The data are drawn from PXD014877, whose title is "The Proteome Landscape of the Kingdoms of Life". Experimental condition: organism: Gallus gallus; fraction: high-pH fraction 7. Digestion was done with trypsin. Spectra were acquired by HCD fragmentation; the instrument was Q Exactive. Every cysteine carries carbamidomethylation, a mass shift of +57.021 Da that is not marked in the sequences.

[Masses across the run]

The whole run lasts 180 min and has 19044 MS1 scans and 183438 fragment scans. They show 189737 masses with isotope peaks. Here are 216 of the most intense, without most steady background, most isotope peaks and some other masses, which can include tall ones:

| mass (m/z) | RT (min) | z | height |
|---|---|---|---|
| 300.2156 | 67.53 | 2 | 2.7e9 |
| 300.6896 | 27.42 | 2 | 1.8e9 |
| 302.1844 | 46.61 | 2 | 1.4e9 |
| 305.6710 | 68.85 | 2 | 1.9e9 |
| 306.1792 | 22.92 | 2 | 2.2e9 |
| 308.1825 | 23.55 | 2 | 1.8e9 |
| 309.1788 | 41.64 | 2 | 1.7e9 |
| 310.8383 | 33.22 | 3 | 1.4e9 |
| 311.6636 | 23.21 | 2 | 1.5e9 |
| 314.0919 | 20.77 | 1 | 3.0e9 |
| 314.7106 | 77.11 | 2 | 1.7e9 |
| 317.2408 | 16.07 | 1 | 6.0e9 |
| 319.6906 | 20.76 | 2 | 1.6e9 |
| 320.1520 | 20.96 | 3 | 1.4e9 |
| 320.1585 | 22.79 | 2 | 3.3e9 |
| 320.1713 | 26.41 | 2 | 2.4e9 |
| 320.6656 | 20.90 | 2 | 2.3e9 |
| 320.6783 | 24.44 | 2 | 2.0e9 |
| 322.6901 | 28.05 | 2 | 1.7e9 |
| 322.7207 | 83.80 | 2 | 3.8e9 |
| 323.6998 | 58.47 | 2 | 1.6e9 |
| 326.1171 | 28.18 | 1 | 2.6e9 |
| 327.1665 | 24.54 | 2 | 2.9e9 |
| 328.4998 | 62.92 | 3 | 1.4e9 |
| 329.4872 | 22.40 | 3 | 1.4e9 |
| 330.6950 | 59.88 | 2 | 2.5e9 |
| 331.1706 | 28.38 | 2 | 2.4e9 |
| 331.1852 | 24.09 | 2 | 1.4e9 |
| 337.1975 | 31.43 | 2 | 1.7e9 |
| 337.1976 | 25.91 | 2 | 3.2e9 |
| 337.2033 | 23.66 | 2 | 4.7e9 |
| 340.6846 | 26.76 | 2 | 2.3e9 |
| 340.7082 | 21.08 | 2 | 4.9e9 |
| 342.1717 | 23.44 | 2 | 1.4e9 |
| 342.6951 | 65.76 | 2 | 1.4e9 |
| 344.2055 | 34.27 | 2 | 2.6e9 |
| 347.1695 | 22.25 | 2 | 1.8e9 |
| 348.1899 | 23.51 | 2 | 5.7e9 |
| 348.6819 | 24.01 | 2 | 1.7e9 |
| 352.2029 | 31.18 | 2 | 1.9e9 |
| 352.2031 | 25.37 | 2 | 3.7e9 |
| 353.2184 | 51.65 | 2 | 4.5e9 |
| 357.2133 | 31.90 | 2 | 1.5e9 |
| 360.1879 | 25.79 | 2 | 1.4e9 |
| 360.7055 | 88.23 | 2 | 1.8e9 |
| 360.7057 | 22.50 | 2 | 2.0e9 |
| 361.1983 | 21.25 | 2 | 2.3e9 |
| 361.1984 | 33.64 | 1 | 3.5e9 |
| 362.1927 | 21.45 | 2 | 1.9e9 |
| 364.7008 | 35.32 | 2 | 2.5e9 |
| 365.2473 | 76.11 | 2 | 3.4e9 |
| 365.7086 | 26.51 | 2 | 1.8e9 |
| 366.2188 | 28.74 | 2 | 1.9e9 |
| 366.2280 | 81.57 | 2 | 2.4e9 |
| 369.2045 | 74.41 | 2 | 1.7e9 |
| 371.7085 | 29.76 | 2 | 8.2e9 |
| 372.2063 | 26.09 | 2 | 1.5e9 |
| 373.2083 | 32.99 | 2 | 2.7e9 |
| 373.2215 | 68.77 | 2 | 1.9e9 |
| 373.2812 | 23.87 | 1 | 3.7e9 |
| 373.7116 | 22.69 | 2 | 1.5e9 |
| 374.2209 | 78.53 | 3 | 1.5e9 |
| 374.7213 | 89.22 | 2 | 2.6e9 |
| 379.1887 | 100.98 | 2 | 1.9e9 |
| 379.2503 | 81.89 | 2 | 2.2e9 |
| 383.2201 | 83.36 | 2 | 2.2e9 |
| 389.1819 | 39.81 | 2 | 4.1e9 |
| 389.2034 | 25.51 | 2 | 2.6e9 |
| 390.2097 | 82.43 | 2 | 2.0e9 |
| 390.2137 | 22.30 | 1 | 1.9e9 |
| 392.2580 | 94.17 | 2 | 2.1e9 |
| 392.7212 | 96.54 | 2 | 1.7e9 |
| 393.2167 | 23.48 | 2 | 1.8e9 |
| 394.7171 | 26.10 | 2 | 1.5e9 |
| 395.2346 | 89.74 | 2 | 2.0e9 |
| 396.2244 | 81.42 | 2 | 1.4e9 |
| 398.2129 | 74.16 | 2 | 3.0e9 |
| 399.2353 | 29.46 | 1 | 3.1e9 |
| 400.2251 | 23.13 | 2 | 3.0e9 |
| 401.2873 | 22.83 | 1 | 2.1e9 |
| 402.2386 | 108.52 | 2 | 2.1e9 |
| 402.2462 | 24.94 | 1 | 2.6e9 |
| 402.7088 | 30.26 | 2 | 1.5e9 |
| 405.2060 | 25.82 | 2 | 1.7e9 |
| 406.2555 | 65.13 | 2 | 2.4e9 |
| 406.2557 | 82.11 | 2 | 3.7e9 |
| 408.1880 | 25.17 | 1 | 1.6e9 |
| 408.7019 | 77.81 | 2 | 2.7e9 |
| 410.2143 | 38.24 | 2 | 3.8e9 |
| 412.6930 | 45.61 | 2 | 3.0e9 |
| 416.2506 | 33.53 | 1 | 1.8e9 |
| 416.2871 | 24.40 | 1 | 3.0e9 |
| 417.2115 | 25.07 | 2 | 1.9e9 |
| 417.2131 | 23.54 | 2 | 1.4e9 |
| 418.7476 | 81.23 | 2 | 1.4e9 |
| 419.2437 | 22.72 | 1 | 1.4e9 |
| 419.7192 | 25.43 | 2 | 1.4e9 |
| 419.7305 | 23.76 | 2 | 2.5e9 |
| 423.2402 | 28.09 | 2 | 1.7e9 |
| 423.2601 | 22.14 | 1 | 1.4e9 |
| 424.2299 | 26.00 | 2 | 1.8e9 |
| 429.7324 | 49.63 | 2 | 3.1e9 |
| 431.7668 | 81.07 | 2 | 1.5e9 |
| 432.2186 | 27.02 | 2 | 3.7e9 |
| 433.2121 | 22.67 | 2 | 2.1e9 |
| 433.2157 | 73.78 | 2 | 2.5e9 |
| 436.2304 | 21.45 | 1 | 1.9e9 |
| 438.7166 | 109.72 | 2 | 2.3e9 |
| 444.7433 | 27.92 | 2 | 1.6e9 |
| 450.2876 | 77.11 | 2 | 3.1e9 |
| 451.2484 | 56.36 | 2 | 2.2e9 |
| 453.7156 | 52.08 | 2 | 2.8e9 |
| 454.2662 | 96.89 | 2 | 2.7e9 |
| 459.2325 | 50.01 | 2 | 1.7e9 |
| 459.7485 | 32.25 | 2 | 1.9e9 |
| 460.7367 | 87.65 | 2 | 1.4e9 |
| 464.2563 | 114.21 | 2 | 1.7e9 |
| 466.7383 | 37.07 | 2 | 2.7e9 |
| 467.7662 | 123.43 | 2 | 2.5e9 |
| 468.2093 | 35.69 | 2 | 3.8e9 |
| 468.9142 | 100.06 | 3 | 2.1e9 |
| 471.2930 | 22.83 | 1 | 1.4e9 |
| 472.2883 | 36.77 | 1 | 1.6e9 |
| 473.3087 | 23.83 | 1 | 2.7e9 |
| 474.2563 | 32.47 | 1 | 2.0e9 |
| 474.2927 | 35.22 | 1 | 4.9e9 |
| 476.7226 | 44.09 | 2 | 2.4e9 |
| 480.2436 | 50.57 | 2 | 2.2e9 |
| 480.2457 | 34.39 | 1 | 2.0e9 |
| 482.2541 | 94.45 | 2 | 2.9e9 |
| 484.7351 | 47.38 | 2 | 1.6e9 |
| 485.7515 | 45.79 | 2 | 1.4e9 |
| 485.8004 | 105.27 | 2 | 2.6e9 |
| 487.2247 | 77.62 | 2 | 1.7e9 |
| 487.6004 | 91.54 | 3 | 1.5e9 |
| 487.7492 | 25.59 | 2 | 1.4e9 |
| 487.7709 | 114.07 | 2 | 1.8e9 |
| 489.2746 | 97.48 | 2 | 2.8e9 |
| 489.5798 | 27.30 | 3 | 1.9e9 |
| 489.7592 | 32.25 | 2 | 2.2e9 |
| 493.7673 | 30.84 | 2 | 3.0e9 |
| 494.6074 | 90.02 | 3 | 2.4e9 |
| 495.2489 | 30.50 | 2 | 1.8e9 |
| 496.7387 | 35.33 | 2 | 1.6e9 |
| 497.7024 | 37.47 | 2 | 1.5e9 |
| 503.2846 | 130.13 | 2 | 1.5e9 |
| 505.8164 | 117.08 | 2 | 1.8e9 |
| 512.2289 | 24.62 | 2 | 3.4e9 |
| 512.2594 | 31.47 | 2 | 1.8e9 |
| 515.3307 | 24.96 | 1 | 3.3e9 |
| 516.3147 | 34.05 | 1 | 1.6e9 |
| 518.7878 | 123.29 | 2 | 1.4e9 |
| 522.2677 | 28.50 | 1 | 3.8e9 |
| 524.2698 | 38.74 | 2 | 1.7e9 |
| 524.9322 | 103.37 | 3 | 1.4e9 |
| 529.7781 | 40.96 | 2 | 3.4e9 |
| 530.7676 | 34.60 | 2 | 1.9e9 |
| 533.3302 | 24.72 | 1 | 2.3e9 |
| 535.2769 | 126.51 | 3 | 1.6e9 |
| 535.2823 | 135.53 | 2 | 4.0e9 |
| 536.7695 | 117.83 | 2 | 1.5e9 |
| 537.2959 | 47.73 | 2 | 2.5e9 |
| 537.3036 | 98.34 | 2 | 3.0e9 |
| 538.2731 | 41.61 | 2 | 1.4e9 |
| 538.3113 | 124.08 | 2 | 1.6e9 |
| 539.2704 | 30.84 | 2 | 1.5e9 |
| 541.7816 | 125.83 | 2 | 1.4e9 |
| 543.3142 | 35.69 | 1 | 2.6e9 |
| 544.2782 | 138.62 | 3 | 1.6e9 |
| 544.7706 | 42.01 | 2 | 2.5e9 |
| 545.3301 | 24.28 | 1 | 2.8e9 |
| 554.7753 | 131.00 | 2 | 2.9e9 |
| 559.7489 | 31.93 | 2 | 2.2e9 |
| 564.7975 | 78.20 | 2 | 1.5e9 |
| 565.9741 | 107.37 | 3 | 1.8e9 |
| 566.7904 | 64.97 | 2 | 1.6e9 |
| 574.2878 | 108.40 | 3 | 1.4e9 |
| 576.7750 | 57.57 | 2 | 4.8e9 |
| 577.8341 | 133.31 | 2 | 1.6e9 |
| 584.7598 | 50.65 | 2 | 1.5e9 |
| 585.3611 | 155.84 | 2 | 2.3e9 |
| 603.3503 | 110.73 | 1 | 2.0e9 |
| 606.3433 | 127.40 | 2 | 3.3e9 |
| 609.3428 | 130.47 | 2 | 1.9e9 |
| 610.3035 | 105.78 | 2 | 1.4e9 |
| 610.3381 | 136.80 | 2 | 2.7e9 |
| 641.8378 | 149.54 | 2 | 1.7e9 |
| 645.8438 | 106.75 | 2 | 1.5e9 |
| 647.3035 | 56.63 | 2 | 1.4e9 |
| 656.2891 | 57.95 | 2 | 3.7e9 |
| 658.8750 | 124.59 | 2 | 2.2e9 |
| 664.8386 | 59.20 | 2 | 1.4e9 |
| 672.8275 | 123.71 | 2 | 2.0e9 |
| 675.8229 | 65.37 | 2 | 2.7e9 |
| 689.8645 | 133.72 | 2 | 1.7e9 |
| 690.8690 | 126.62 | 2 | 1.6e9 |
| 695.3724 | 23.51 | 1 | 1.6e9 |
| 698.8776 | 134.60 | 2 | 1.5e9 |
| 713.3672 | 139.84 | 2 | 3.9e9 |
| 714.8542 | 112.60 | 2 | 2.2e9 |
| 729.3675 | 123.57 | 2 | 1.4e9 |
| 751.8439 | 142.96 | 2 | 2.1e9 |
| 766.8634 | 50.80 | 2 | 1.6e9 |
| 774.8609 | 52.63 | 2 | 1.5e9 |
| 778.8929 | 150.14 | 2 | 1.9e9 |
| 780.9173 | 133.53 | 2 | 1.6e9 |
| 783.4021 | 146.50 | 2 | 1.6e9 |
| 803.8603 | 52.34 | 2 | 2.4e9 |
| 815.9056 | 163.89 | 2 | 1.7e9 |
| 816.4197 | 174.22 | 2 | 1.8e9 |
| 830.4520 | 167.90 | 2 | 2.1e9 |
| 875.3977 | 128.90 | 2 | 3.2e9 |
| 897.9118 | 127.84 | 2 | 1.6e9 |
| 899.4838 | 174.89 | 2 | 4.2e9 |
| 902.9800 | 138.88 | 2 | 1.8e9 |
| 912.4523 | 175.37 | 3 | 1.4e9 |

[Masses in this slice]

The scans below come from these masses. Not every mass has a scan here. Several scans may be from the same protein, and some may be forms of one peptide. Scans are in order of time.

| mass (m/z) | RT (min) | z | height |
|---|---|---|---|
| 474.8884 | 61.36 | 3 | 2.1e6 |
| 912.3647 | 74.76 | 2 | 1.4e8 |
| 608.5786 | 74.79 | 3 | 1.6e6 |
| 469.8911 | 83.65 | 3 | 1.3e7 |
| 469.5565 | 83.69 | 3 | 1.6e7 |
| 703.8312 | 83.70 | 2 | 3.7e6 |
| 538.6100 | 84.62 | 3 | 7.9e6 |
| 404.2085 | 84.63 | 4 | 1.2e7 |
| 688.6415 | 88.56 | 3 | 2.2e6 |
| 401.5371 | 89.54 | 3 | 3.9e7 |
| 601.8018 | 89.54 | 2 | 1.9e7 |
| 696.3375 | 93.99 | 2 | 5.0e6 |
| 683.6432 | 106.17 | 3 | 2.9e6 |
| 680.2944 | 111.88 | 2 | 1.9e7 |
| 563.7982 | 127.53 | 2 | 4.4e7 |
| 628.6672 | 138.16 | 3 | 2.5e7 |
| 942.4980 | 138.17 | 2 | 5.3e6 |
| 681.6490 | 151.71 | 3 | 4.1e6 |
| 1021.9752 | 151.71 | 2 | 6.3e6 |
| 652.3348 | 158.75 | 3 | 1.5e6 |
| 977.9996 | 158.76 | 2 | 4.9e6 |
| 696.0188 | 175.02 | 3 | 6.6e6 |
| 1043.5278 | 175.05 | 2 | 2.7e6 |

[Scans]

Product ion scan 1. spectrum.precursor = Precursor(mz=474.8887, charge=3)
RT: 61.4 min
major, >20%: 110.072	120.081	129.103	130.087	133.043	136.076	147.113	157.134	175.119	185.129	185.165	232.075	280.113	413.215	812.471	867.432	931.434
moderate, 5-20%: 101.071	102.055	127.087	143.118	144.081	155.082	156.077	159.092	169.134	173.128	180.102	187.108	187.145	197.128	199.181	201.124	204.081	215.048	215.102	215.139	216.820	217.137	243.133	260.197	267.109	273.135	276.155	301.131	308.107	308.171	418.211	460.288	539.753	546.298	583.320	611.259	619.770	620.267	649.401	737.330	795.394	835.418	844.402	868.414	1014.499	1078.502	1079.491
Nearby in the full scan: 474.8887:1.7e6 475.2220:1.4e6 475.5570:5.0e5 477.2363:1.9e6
Fragment matches: 147.113 [y1] | 276.155 [y2] | 413.215 [y3] | 583.320 [y5] | 844.402 [y7] | 931.434 [y8] | 1078.502 [y9] | 539.753 [y9 2+] | 619.770 [y10 2+] | 185.129 [b2] | 129.103 [y1-H2O] | 130.087 [y1-NH3] | 867.432 [y8-CH4SO] | 1014.499 [y9-CH4SO] | 611.259 [y10-NH3 2+] | 157.134 [a2] | 308.171 [internal-GLH] | 102.055 [imm E] | 110.072 [imm H] | 120.081 [imm F] | 133.043 [imm C(cam)] | 620.267 [y10 2+ isotope]
Assignment: IACFSNM[+15.9949]GLHEK (0.99)

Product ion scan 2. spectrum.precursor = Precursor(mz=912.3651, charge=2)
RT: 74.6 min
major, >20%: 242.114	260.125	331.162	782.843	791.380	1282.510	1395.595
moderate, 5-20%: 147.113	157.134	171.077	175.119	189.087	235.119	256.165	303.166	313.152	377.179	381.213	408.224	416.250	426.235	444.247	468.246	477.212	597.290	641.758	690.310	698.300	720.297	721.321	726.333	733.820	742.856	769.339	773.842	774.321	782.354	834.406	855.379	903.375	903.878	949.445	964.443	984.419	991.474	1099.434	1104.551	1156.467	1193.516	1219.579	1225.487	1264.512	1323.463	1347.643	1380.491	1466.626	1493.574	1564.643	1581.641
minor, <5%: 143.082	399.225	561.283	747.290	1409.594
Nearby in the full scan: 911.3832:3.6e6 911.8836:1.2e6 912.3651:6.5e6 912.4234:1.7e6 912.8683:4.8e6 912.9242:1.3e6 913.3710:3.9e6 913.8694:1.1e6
Fragment matches: 175.119 [y1] | 377.179 [y3] | 834.406 [y7] | 949.445 [y8] | 1193.516 [y10] | 1409.594 [y12] | 1581.641 [y14] | 903.375 [precursor-H2O 2+] | 903.878 [precursor-H2O 2+ isotope]
Assignment: QNGDSEDEDLCAISDR (0.90)

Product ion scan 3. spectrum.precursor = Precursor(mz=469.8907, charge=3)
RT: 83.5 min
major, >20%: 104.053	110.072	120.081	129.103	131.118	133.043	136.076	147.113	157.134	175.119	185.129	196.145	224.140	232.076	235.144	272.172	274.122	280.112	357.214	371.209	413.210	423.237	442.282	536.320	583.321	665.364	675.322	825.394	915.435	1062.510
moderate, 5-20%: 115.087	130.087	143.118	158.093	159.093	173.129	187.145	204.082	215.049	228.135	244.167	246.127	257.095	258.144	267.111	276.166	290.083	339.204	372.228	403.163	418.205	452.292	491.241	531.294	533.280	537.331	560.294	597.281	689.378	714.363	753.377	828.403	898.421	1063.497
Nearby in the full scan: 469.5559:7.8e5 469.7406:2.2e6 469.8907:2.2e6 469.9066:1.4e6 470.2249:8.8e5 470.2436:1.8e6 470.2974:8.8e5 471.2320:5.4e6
Fragment matches: 147.113 [y1] | 413.210 [y3] | 583.321 [y5] | 714.363 [y6] | 828.403 [y7] | 915.435 [y8] | 1062.510 [y9] | 185.129 [b2] | 129.103 [y1-H2O] | 130.087 [y1-NH3] | 258.144 [y2-H2O] | 157.134 [a2] | 104.053 [imm M] | 110.072 [imm H] | 120.081 [imm F] | 133.043 [imm C(cam)]
Assignment: IACFSNMGLHEK isolated at M+1 (0.99)

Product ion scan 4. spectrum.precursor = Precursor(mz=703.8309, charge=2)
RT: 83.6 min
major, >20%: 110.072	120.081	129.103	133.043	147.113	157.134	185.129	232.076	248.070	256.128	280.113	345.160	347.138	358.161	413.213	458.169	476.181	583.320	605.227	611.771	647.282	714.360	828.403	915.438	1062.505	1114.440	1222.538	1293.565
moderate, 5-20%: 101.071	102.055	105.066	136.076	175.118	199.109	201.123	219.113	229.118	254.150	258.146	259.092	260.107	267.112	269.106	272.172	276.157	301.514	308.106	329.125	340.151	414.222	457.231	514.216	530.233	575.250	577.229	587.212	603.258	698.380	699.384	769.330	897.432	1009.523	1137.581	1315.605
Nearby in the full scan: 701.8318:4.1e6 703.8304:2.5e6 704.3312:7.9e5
Compared with scan 1, this peptide measures about 16.00 Da lighter. The peaks in common include scan 1's b2, y1, y2, y3 and y5. Moved by the same mass, divided by the ion's charge: scan 1's y7 to 828.403, y8 to 915.438, y9 to 1062.505, y10 2+ to 611.771.
Fragment matches: 147.113 [y1] | 276.157 [y2] | 413.213 [y3] | 583.320 [y5] | 714.360 [y6] | 828.403 [y7] | 915.438 [y8] | 1062.505 [y9] | 1222.538 [y10] | 611.771 [y10 2+] | 1293.565 [y11] | 647.282 [y11 2+] | 185.129 [b2] | 345.160 [b3] | 129.103 [y1-H2O] | 258.146 [y2-H2O] | 897.432 [y8-H2O] | 603.258 [y10-NH3 2+] | 157.134 [a2] | 232.076 [internal-AC] | 280.113 [internal-CF-CO] | 308.106 [internal-CF] | 102.055 [imm E] | 110.072 [imm H] | 120.081 [imm F] | 133.043 [imm C(cam)]
Assignment: IACFSNMGLHEK (0.99)

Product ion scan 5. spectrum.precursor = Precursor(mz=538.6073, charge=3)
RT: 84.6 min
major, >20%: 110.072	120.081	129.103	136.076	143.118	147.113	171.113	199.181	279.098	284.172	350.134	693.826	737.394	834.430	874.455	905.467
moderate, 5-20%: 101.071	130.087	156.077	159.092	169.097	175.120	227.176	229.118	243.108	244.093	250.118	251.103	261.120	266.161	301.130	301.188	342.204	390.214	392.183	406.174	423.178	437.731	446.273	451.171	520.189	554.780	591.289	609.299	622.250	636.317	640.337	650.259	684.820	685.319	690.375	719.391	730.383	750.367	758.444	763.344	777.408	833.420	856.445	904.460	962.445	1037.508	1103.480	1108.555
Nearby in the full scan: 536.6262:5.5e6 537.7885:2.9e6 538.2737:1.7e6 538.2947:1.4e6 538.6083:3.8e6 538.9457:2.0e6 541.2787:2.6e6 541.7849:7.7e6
Fragment matches: 147.113 [y1] | 284.172 [y2] | 640.337 [y5] | 737.394 [y6] | 874.455 [y7] | 437.731 [y7 2+] | 1037.508 [y8] | 1108.555 [y9] | 554.780 [y9 2+] | 636.317 [y10 2+] | 693.826 [y11 2+] | 750.367 [y12 2+] | 227.176 [b2] | 342.204 [b3] | 129.103 [y1-H2O] | 130.087 [y1-NH3] | 266.161 [y2-H2O] | 719.391 [y6-H2O] | 856.445 [y7-H2O] | 684.820 [y11-H2O 2+] | 685.319 [y11-NH3 2+] | 199.181 [a2] | 229.118 [internal-LD] | 251.103 [internal-DY-CO] | 279.098 [internal-DY] | 301.130 [internal-YH] | 350.134 [internal-DYA] | 392.183 [internal-LDY] | 591.289 [internal-PNLEH] | 110.072 [imm H] | 136.076 [imm Y]
Assignment: LLDYAYHPNLEHK isolated at M+1 (0.99)

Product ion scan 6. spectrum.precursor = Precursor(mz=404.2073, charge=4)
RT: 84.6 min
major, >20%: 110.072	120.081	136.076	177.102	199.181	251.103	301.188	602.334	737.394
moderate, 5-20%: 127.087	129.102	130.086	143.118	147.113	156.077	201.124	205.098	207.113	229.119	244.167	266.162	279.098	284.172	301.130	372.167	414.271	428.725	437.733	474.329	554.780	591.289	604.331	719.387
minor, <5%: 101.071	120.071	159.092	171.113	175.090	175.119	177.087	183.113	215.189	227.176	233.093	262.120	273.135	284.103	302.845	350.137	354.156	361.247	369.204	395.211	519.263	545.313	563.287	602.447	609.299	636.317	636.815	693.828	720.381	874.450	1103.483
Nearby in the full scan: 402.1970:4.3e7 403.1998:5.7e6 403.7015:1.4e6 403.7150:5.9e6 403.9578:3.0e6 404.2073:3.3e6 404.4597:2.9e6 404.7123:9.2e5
Fragment matches: 147.113 [y1] | 284.172 [y2] | 207.113 [y3 2+] | 737.394 [y6] | 369.204 [y6 2+] | 874.450 [y7] | 437.733 [y7 2+] | 519.263 [y8 2+] | 554.780 [y9 2+] | 636.317 [y10 2+] | 693.828 [y11 2+] | 227.176 [b2] | 129.102 [y1-H2O] | 130.086 [y1-NH3] | 266.162 [y2-H2O] | 395.211 [y3-H2O] | 719.387 [y6-H2O] | 720.381 [y6-NH3] | 428.725 [y7-H2O 2+] | 199.181 [a2] | 350.137 [internal-DYA] | 372.167 [internal-AYH] | 591.289 [internal-PNLEH] | 110.072 [imm H] | 136.076 [imm Y] | 636.815 [y10 2+ isotope]
Assignment: LLDYAYHPNLEHK isolated at M+1 (0.99)

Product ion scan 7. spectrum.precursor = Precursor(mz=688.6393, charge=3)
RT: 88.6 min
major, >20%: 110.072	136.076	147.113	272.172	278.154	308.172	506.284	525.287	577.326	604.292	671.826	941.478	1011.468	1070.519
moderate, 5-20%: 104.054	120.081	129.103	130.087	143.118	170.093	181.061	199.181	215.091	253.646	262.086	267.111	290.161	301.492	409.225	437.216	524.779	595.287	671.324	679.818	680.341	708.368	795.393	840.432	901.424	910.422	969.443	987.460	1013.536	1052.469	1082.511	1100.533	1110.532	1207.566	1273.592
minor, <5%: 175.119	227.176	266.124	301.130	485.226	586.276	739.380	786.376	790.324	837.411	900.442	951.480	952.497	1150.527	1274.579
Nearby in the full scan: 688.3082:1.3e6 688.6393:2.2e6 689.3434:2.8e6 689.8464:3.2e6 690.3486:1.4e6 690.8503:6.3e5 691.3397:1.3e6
Fragment matches: 175.119 [y1] | 272.172 [y2] | 409.225 [y3] | 506.284 [y4] | 253.646 [y4 2+] | 577.326 [y5] | 708.368 [y6] | 795.393 [y7] | 910.422 [y8] | 1011.468 [y9] | 1110.532 [y10] | 1273.592 [y11] | 901.424 [y15 2+] | 262.086 [b2] | 790.324 [b6] | 104.054 [imm M] | 110.072 [imm H] | 136.076 [imm Y]
Assignment: NM[+15.9949]EVYHYVTDSMAPHPR isolated at M+1 (0.90)

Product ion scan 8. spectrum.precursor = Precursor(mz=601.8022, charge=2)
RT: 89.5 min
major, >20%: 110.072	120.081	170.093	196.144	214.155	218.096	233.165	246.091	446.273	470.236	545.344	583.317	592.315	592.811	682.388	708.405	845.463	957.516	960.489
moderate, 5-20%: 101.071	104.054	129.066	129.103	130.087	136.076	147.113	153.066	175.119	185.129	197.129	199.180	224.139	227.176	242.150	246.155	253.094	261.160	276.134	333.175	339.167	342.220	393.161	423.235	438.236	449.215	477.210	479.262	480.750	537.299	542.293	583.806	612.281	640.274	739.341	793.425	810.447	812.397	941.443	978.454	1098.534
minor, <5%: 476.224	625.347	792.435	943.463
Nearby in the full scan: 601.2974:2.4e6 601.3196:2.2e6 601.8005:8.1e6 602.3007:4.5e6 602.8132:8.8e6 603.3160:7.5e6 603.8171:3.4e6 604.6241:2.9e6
Fragment matches: 147.113 [y1] | 333.175 [y3] | 470.236 [y4] | 583.317 [y5] | 682.388 [y6] | 810.447 [y7] | 957.516 [y8] | 479.262 [y8 2+] | 246.091 [b2] | 393.161 [b3] | 129.103 [y1-H2O] | 130.087 [y1-NH3] | 792.435 [y7-H2O] | 793.425 [y7-NH3] | 218.096 [a2] | 101.071 [imm Q] | 104.054 [imm M] | 110.072 [imm H] | 120.081 [imm F]
Assignment: NMFQVLHGEK (0.90)

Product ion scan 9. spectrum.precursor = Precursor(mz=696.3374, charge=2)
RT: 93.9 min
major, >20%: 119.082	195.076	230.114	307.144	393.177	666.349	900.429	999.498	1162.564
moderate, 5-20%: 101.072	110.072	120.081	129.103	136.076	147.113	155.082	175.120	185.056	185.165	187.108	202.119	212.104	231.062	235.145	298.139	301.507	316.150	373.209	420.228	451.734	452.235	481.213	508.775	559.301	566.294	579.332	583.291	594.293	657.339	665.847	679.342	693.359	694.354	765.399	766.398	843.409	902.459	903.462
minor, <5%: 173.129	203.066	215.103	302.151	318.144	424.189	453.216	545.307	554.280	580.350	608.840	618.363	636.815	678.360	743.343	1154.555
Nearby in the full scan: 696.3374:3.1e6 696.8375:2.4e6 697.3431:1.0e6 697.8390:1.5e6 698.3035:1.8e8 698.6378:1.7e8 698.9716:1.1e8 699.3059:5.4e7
Fragment matches: 147.113 [y1] | 307.144 [y2] | 420.228 [y3] | 583.291 [y4] | 843.409 [y6] | 900.429 [y7] | 999.498 [y8] | 1162.564 [y9] | 230.114 [b2] | 393.177 [b3] | 129.103 [y1-H2O] | 212.104 [b2-H2O] | 202.119 [a2] | 155.082 [internal-GP] | 318.144 [internal-GPY] | 424.189 [internal-PYY] | 101.072 [imm Q] | 136.076 [imm Y]
Assignment: TQYVGPYYICK (0.99)

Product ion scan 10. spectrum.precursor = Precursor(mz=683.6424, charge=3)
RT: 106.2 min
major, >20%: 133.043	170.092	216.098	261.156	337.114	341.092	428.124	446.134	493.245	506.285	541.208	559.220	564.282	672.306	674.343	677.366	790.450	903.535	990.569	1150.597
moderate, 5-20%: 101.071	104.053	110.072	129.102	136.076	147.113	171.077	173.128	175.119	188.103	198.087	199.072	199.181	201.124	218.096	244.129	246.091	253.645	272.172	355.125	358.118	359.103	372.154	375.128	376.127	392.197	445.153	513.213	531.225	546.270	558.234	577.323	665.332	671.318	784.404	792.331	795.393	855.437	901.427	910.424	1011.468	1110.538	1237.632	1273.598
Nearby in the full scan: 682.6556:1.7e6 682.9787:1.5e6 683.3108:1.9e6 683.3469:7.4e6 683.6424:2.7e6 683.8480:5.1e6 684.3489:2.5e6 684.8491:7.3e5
Fragment matches: 175.119 [y1] | 272.172 [y2] | 506.285 [y4] | 253.645 [y4 2+] | 577.323 [y5] | 795.393 [y7] | 910.424 [y8] | 1011.468 [y9] | 1110.538 [y10] | 1273.598 [y11] | 901.427 [y15 2+] | 246.091 [b2] | 375.128 [b3] | 218.096 [a2] | 104.053 [imm M] | 110.072 [imm H] | 136.076 [imm Y]
Assignment: NMEVYHYVTDSMAPHPR isolated at M+2 (0.99)

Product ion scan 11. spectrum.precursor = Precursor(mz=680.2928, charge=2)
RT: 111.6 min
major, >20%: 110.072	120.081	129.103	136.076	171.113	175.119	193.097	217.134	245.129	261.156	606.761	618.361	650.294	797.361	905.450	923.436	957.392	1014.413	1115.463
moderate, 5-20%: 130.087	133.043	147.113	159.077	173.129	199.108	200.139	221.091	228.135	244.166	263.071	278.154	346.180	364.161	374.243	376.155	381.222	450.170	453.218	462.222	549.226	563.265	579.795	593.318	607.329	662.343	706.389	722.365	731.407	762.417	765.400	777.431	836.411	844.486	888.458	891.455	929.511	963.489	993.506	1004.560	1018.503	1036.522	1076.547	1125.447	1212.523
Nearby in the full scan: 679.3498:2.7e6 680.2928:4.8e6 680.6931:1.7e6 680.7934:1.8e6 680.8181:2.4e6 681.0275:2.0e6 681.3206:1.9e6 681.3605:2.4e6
Fragment matches: 175.119 [y1] | 563.265 [y4] | 650.294 [y5] | 797.361 [y6] | 957.392 [y7] | 1014.413 [y8] | 1115.463 [y9] | 1212.523 [y10] | 606.761 [y10 2+] | 245.129 [b2] | 346.180 [b3] | 549.226 [y9-H2O 2+] | 217.134 [a2] | 159.077 [internal-TG] | 171.113 [internal-PT-CO] | 199.108 [internal-PT] | 120.081 [imm F] | 133.043 [imm C(cam)]
Assignment: FPTGCFSICDR (0.99)
Another precursor seems to contribute: HAVWVENSIVQAVPEHPK, charge 3, m/z 680.69; its peaks: 147.113 [y1] | 244.166 [y2] | 381.222 [y3] | 593.318 [b5] | 706.389 [y6] | 722.365 [b6] | 777.431 [y7] | 836.411 [b7] | 923.436 [b8] | 1004.560 [y9] | 1036.522 [b9]

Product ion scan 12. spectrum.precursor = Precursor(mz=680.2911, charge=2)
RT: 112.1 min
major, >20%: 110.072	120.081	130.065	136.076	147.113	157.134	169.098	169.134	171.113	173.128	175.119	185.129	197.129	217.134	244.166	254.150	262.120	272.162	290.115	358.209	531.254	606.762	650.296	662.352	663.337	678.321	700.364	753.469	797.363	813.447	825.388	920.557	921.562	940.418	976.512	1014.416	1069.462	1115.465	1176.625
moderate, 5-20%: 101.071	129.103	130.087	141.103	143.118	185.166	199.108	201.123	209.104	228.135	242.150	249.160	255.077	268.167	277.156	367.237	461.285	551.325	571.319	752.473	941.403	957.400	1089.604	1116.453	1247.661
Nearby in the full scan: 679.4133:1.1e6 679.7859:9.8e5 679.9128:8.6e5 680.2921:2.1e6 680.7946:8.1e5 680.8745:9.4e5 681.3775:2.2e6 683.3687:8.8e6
Same precursor as scan 11. The peaks in common include that scan's y1, y5, y6, y7, y8, y9 and y10 2+.
Fragment matches: 175.119 [y1] | 650.296 [y5] | 797.363 [y6] | 957.400 [y7] | 1014.416 [y8] | 1115.465 [y9] | 606.762 [y10 2+] | 217.134 [a2] | 120.081 [imm F]
Assignment: FPTGCFSICDR (0.90)
Another precursor seems to contribute: LASLYLENVNPK, charge 2, m/z 680.88; its peaks: 147.113 [y1] | 185.129 [b2] | 244.166 [y2] | 272.162 [b3] | 358.209 [y3] | 571.319 [y5] | 700.364 [y6] | 813.447 [y7] | 976.512 [y8] | 1089.604 [y9] | 1176.625 [y10] | 1247.661 [y11]

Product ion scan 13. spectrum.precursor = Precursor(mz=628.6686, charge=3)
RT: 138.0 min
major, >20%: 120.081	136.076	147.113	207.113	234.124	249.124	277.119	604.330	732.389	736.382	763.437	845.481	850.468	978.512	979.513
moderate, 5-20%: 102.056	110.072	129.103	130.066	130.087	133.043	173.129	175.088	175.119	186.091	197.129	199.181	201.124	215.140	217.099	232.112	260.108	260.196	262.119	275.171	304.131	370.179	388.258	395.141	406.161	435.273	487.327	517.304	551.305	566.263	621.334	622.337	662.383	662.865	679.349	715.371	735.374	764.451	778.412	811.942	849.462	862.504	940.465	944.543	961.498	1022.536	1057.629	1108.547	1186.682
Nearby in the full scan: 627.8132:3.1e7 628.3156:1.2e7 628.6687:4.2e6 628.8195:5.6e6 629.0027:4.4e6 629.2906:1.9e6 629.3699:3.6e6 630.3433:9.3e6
Fragment matches: 147.113 [y1] | 275.171 [y3] | 388.258 [y4] | 517.304 [y5] | 604.330 [y6] | 732.389 [y7] | 845.481 [y8] | 944.543 [y9] | 1057.629 [y10] | 1186.682 [y11] | 811.942 [y15 2+] | 262.119 [b2] | 940.465 [b8] | 129.103 [y1-H2O] | 130.087 [y1-NH3] | 201.124 [y2-NH3] | 715.371 [y7-NH3] | 234.124 [a2] | 102.056 [imm E] | 110.072 [imm H] | 120.081 [imm F]
Assignment: NFAEVHELVLQSELGAK (0.99)

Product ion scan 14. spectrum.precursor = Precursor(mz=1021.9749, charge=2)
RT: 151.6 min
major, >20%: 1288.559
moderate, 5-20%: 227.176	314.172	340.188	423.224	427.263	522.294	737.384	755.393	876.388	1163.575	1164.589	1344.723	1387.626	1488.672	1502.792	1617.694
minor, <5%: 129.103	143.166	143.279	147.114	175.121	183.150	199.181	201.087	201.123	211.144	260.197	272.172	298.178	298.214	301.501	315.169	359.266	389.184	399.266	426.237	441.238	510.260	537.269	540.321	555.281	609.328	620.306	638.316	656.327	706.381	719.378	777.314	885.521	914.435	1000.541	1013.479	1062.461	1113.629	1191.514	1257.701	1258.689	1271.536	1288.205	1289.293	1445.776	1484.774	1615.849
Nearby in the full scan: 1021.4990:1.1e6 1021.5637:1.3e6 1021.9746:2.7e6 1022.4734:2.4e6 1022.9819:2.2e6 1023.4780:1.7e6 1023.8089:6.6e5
Fragment matches: 175.121 [y1] | 272.172 [y2] | 777.314 [y6] | 876.388 [y7] | 1062.461 [y8] | 1191.514 [y9] | 1288.559 [y10] | 1387.626 [y11] | 1488.672 [y12] | 1617.694 [y13] | 914.435 [y15 2+] | 426.237 [b5] | 555.281 [b6] | 656.327 [b7] | 755.393 [b8] | 1271.536 [y10-NH3] | 537.269 [b6-H2O] | 638.316 [b7-H2O] | 737.384 [b8-H2O] | 1013.479 [precursor-NH3 2+] | 183.150 [internal-PL-CO] | 201.123 [internal-TV] | 211.144 [internal-PL] | 298.178 [internal-SPL] | 340.188 [internal-PLE] | 441.238 [internal-PLET]
Assignment: GASPLETVPEWVNCACPR (0.99)

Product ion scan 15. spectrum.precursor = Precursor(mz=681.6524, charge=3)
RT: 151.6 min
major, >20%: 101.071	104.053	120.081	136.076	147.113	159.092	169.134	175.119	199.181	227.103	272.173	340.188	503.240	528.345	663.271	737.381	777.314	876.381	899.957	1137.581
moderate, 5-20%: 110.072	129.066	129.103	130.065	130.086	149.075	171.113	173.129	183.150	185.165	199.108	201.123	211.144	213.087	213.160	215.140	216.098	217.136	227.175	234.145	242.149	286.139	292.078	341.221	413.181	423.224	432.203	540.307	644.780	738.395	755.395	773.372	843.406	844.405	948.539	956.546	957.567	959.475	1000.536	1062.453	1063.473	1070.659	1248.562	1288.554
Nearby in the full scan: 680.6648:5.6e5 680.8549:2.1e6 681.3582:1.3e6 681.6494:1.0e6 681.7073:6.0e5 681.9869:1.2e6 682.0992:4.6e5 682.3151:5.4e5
The same neutral mass as scan 14, at another charge and at about the same time. Recurring here: scan 14's b8, y1, y2, y6, y7, y8 and y10.
Fragment matches: 175.119 [y1] | 272.173 [y2] | 432.203 [y3] | 503.240 [y4] | 663.271 [y5] | 777.314 [y6] | 876.381 [y7] | 1062.453 [y8] | 1288.554 [y10] | 644.780 [y10 2+] | 129.066 [b2] | 216.098 [b3] | 755.395 [b8] | 737.381 [b8-H2O] | 101.071 [a2] | 340.188 [internal-PLE] | 413.181 [internal-PEW] | 540.307 [internal-PLETV] | 159.092 [imm W]
Assignment: GASPLETVPEWVNCACPR (0.99)

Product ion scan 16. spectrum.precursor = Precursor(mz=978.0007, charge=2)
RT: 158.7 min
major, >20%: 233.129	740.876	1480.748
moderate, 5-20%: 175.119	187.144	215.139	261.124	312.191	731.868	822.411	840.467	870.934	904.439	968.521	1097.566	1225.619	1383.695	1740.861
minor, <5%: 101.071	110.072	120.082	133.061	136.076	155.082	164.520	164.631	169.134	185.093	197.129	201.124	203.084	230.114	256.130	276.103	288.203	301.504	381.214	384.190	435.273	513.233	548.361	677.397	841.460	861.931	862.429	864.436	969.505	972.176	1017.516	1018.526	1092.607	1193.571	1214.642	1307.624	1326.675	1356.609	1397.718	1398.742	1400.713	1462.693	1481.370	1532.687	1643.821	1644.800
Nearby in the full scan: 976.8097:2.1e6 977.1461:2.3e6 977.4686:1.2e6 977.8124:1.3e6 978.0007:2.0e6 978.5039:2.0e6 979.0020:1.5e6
Fragment matches: 175.119 [y1] | 288.203 [y2] | 435.273 [y3] | 548.361 [y4] | 677.397 [y5] | 840.467 [y6] | 968.521 [y7] | 1097.566 [y8] | 1225.619 [y9] | 1326.675 [y10] | 1383.695 [y11] | 1480.748 [y12] | 740.876 [y12 2+] | 1643.821 [y13] | 822.411 [y13 2+] | 1740.861 [y14] | 870.934 [y14 2+] | 215.139 [b2] | 312.191 [b3] | 731.868 [y12-H2O 2+] | 861.931 [y14-H2O 2+] | 862.429 [y14-NH3 2+] | 197.129 [b2-H2O] | 187.144 [a2] | 155.082 [internal-PG] | 230.114 [internal-TQ] | 233.129 [internal-PY-CO] | 256.130 [internal-PGT] | 261.124 [internal-PY] | 384.190 [internal-PGTQ] | 513.233 [internal-PGTQE] | 101.071 [imm Q] | 120.082 [imm F] | 136.076 [imm Y]
Assignment: TLPYPGTQEQYELFIR (0.99)

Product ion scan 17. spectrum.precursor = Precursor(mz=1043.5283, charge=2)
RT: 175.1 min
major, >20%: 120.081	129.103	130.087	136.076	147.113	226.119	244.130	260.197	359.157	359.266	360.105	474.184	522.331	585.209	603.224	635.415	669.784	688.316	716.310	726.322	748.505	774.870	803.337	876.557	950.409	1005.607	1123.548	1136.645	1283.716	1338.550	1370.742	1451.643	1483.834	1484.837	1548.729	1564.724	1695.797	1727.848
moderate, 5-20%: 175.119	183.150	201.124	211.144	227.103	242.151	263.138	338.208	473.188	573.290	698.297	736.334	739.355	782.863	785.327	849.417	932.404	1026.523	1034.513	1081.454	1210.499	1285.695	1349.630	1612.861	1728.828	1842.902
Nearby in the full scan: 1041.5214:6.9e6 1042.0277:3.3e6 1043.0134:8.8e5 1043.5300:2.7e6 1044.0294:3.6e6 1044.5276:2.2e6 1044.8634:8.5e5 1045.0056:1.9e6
Fragment matches: 147.113 [y1] | 260.197 [y2] | 359.266 [y3] | 522.331 [y4] | 635.415 [y5] | 748.505 [y6] | 876.557 [y8] | 1005.607 [y9] | 1136.645 [y10] | 1283.716 [y11] | 1370.742 [y12] | 1483.834 [y13] | 1612.861 [y14] | 1842.902 [y16] | 244.130 [b2] | 359.157 [b3] | 474.184 [b4] | 603.224 [b5] | 716.310 [b6] | 803.337 [b7] | 950.409 [b8] | 1081.454 [b9] | 1210.499 [b10] | 1338.550 [b12] | 669.784 [b12 2+] | 1451.643 [b13] | 726.322 [b13 2+] | 1564.724 [b14] | 782.863 [b14 2+] | 129.103 [y1-H2O] | 130.087 [y1-NH3] | 226.119 [b2-H2O] | 227.103 [b2-NH3] | 585.209 [b5-H2O] | 698.297 [b6-H2O] | 785.327 [b7-H2O] | 932.404 [b8-H2O] | 688.316 [a6] | 1034.513 [precursor-H2O 2+] | 201.124 [internal-LS] | 242.151 [internal-GAI] | 263.138 [internal-YV] | 360.105 [internal-DDE] | 473.188 [internal-DDEL] | 120.081 [imm F] | 136.076 [imm Y] | 1484.837 [y13 isotope]
Assignment: DKDDELSFMEGAIIYVIK (0.99)

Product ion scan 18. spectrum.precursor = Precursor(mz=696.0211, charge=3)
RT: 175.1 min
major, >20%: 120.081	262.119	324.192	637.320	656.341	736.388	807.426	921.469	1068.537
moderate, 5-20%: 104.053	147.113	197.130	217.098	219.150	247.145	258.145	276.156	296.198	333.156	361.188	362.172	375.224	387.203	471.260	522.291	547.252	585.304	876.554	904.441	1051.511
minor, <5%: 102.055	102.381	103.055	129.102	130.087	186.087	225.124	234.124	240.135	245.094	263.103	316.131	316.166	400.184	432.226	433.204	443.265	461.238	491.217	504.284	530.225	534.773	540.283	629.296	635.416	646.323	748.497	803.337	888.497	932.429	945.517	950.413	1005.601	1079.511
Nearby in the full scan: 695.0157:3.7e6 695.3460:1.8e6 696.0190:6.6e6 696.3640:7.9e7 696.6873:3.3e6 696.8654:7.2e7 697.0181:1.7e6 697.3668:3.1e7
Same neutral mass as scan 17, at another charge and at about the same time. Recurring here: that scan's b7, b8, y1, y5, y6, y8 and y9.
Fragment matches: 147.113 [y1] | 635.416 [y5] | 748.497 [y6] | 876.554 [y8] | 1005.601 [y9] | 803.337 [b7] | 950.413 [b8] | 129.102 [y1-H2O] | 130.087 [y1-NH3] | 102.055 [imm E] | 104.053 [imm M] | 120.081 [imm F]
Assignment: DKDDELSFMEGAIIYVIK (0.80)

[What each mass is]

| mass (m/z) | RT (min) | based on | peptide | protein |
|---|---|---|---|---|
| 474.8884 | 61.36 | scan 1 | IACFSNM[+15.9949]GLHEK | ZC3H7A |
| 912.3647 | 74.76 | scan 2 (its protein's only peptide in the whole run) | QNGDSEDEDLCAISDR | STARD8 (rests on one peptide) |
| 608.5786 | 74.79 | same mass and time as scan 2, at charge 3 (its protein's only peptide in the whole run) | QNGDSEDEDLCAISDR | STARD8 (rests on one peptide) |
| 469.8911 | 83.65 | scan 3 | IACFSNMGLHEK isolated at M+1 | ZC3H7A |
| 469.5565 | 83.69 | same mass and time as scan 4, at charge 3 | IACFSNMGLHEK | ZC3H7A |
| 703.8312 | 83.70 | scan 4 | IACFSNMGLHEK | ZC3H7A |
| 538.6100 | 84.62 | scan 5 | LLDYAYHPNLEHK isolated at M+1 | ZC3H7A |
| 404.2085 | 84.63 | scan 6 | LLDYAYHPNLEHK isolated at M+1 | ZC3H7A |
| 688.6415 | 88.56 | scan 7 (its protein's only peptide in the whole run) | NM[+15.9949]EVYHYVTDSMAPHPR isolated at M+1 | STARD8 (rests on one peptide) |
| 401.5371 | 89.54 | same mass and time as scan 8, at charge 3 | NMFQVLHGEK | - |
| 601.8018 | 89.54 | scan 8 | NMFQVLHGEK | - |
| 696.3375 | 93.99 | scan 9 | TQYVGPYYICK | ZC3H7A |
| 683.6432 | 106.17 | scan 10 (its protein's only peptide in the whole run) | NMEVYHYVTDSMAPHPR isolated at M+2 | STARD8 (rests on one peptide) |
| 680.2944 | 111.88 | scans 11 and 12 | FPTGCFSICDR | ZC3H7A |
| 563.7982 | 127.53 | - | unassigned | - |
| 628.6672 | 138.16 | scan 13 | NFAEVHELVLQSELGAK | LARS2 |
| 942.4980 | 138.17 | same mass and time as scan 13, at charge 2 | NFAEVHELVLQSELGAK | LARS2 |
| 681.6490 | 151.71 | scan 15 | GASPLETVPEWVNCACPR | LARS2 |
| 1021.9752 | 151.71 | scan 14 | GASPLETVPEWVNCACPR | LARS2 |
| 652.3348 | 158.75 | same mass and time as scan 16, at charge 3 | TLPYPGTQEQYELFIR | ZC3H7A |
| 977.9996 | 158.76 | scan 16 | TLPYPGTQEQYELFIR | ZC3H7A |
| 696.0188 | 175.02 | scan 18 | DKDDELSFMEGAIIYVIK (uncertain) | ABI1, if the peptide is right |
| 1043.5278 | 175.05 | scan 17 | DKDDELSFMEGAIIYVIK | ABI1 |

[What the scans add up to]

- Scans 1, 3, 4, 5, 6, 9, 11, 12 and 16: 5 peptides of Zinc finger CCCH-type containing 7A (ZC3H7A, A0A8V0ZLR8). These scans cover residues 25-40, 96-107, 458-470, 498-508 and 899-909 of its 971 residues.
- Scans 2, 7 and 10: 2 peptides of StAR related lipid transfer domain containing 8 (STARD8, A0A8V0YTT1). These scans cover residues 125-140 and 988-1004 of its 1108 residues.
- Scans 13, 14 and 15: 2 peptides of leucine--tRNA ligase (LARS2, A0A8V0YV38). These scans cover residues 498-515 and 870-886 of its 914 residues.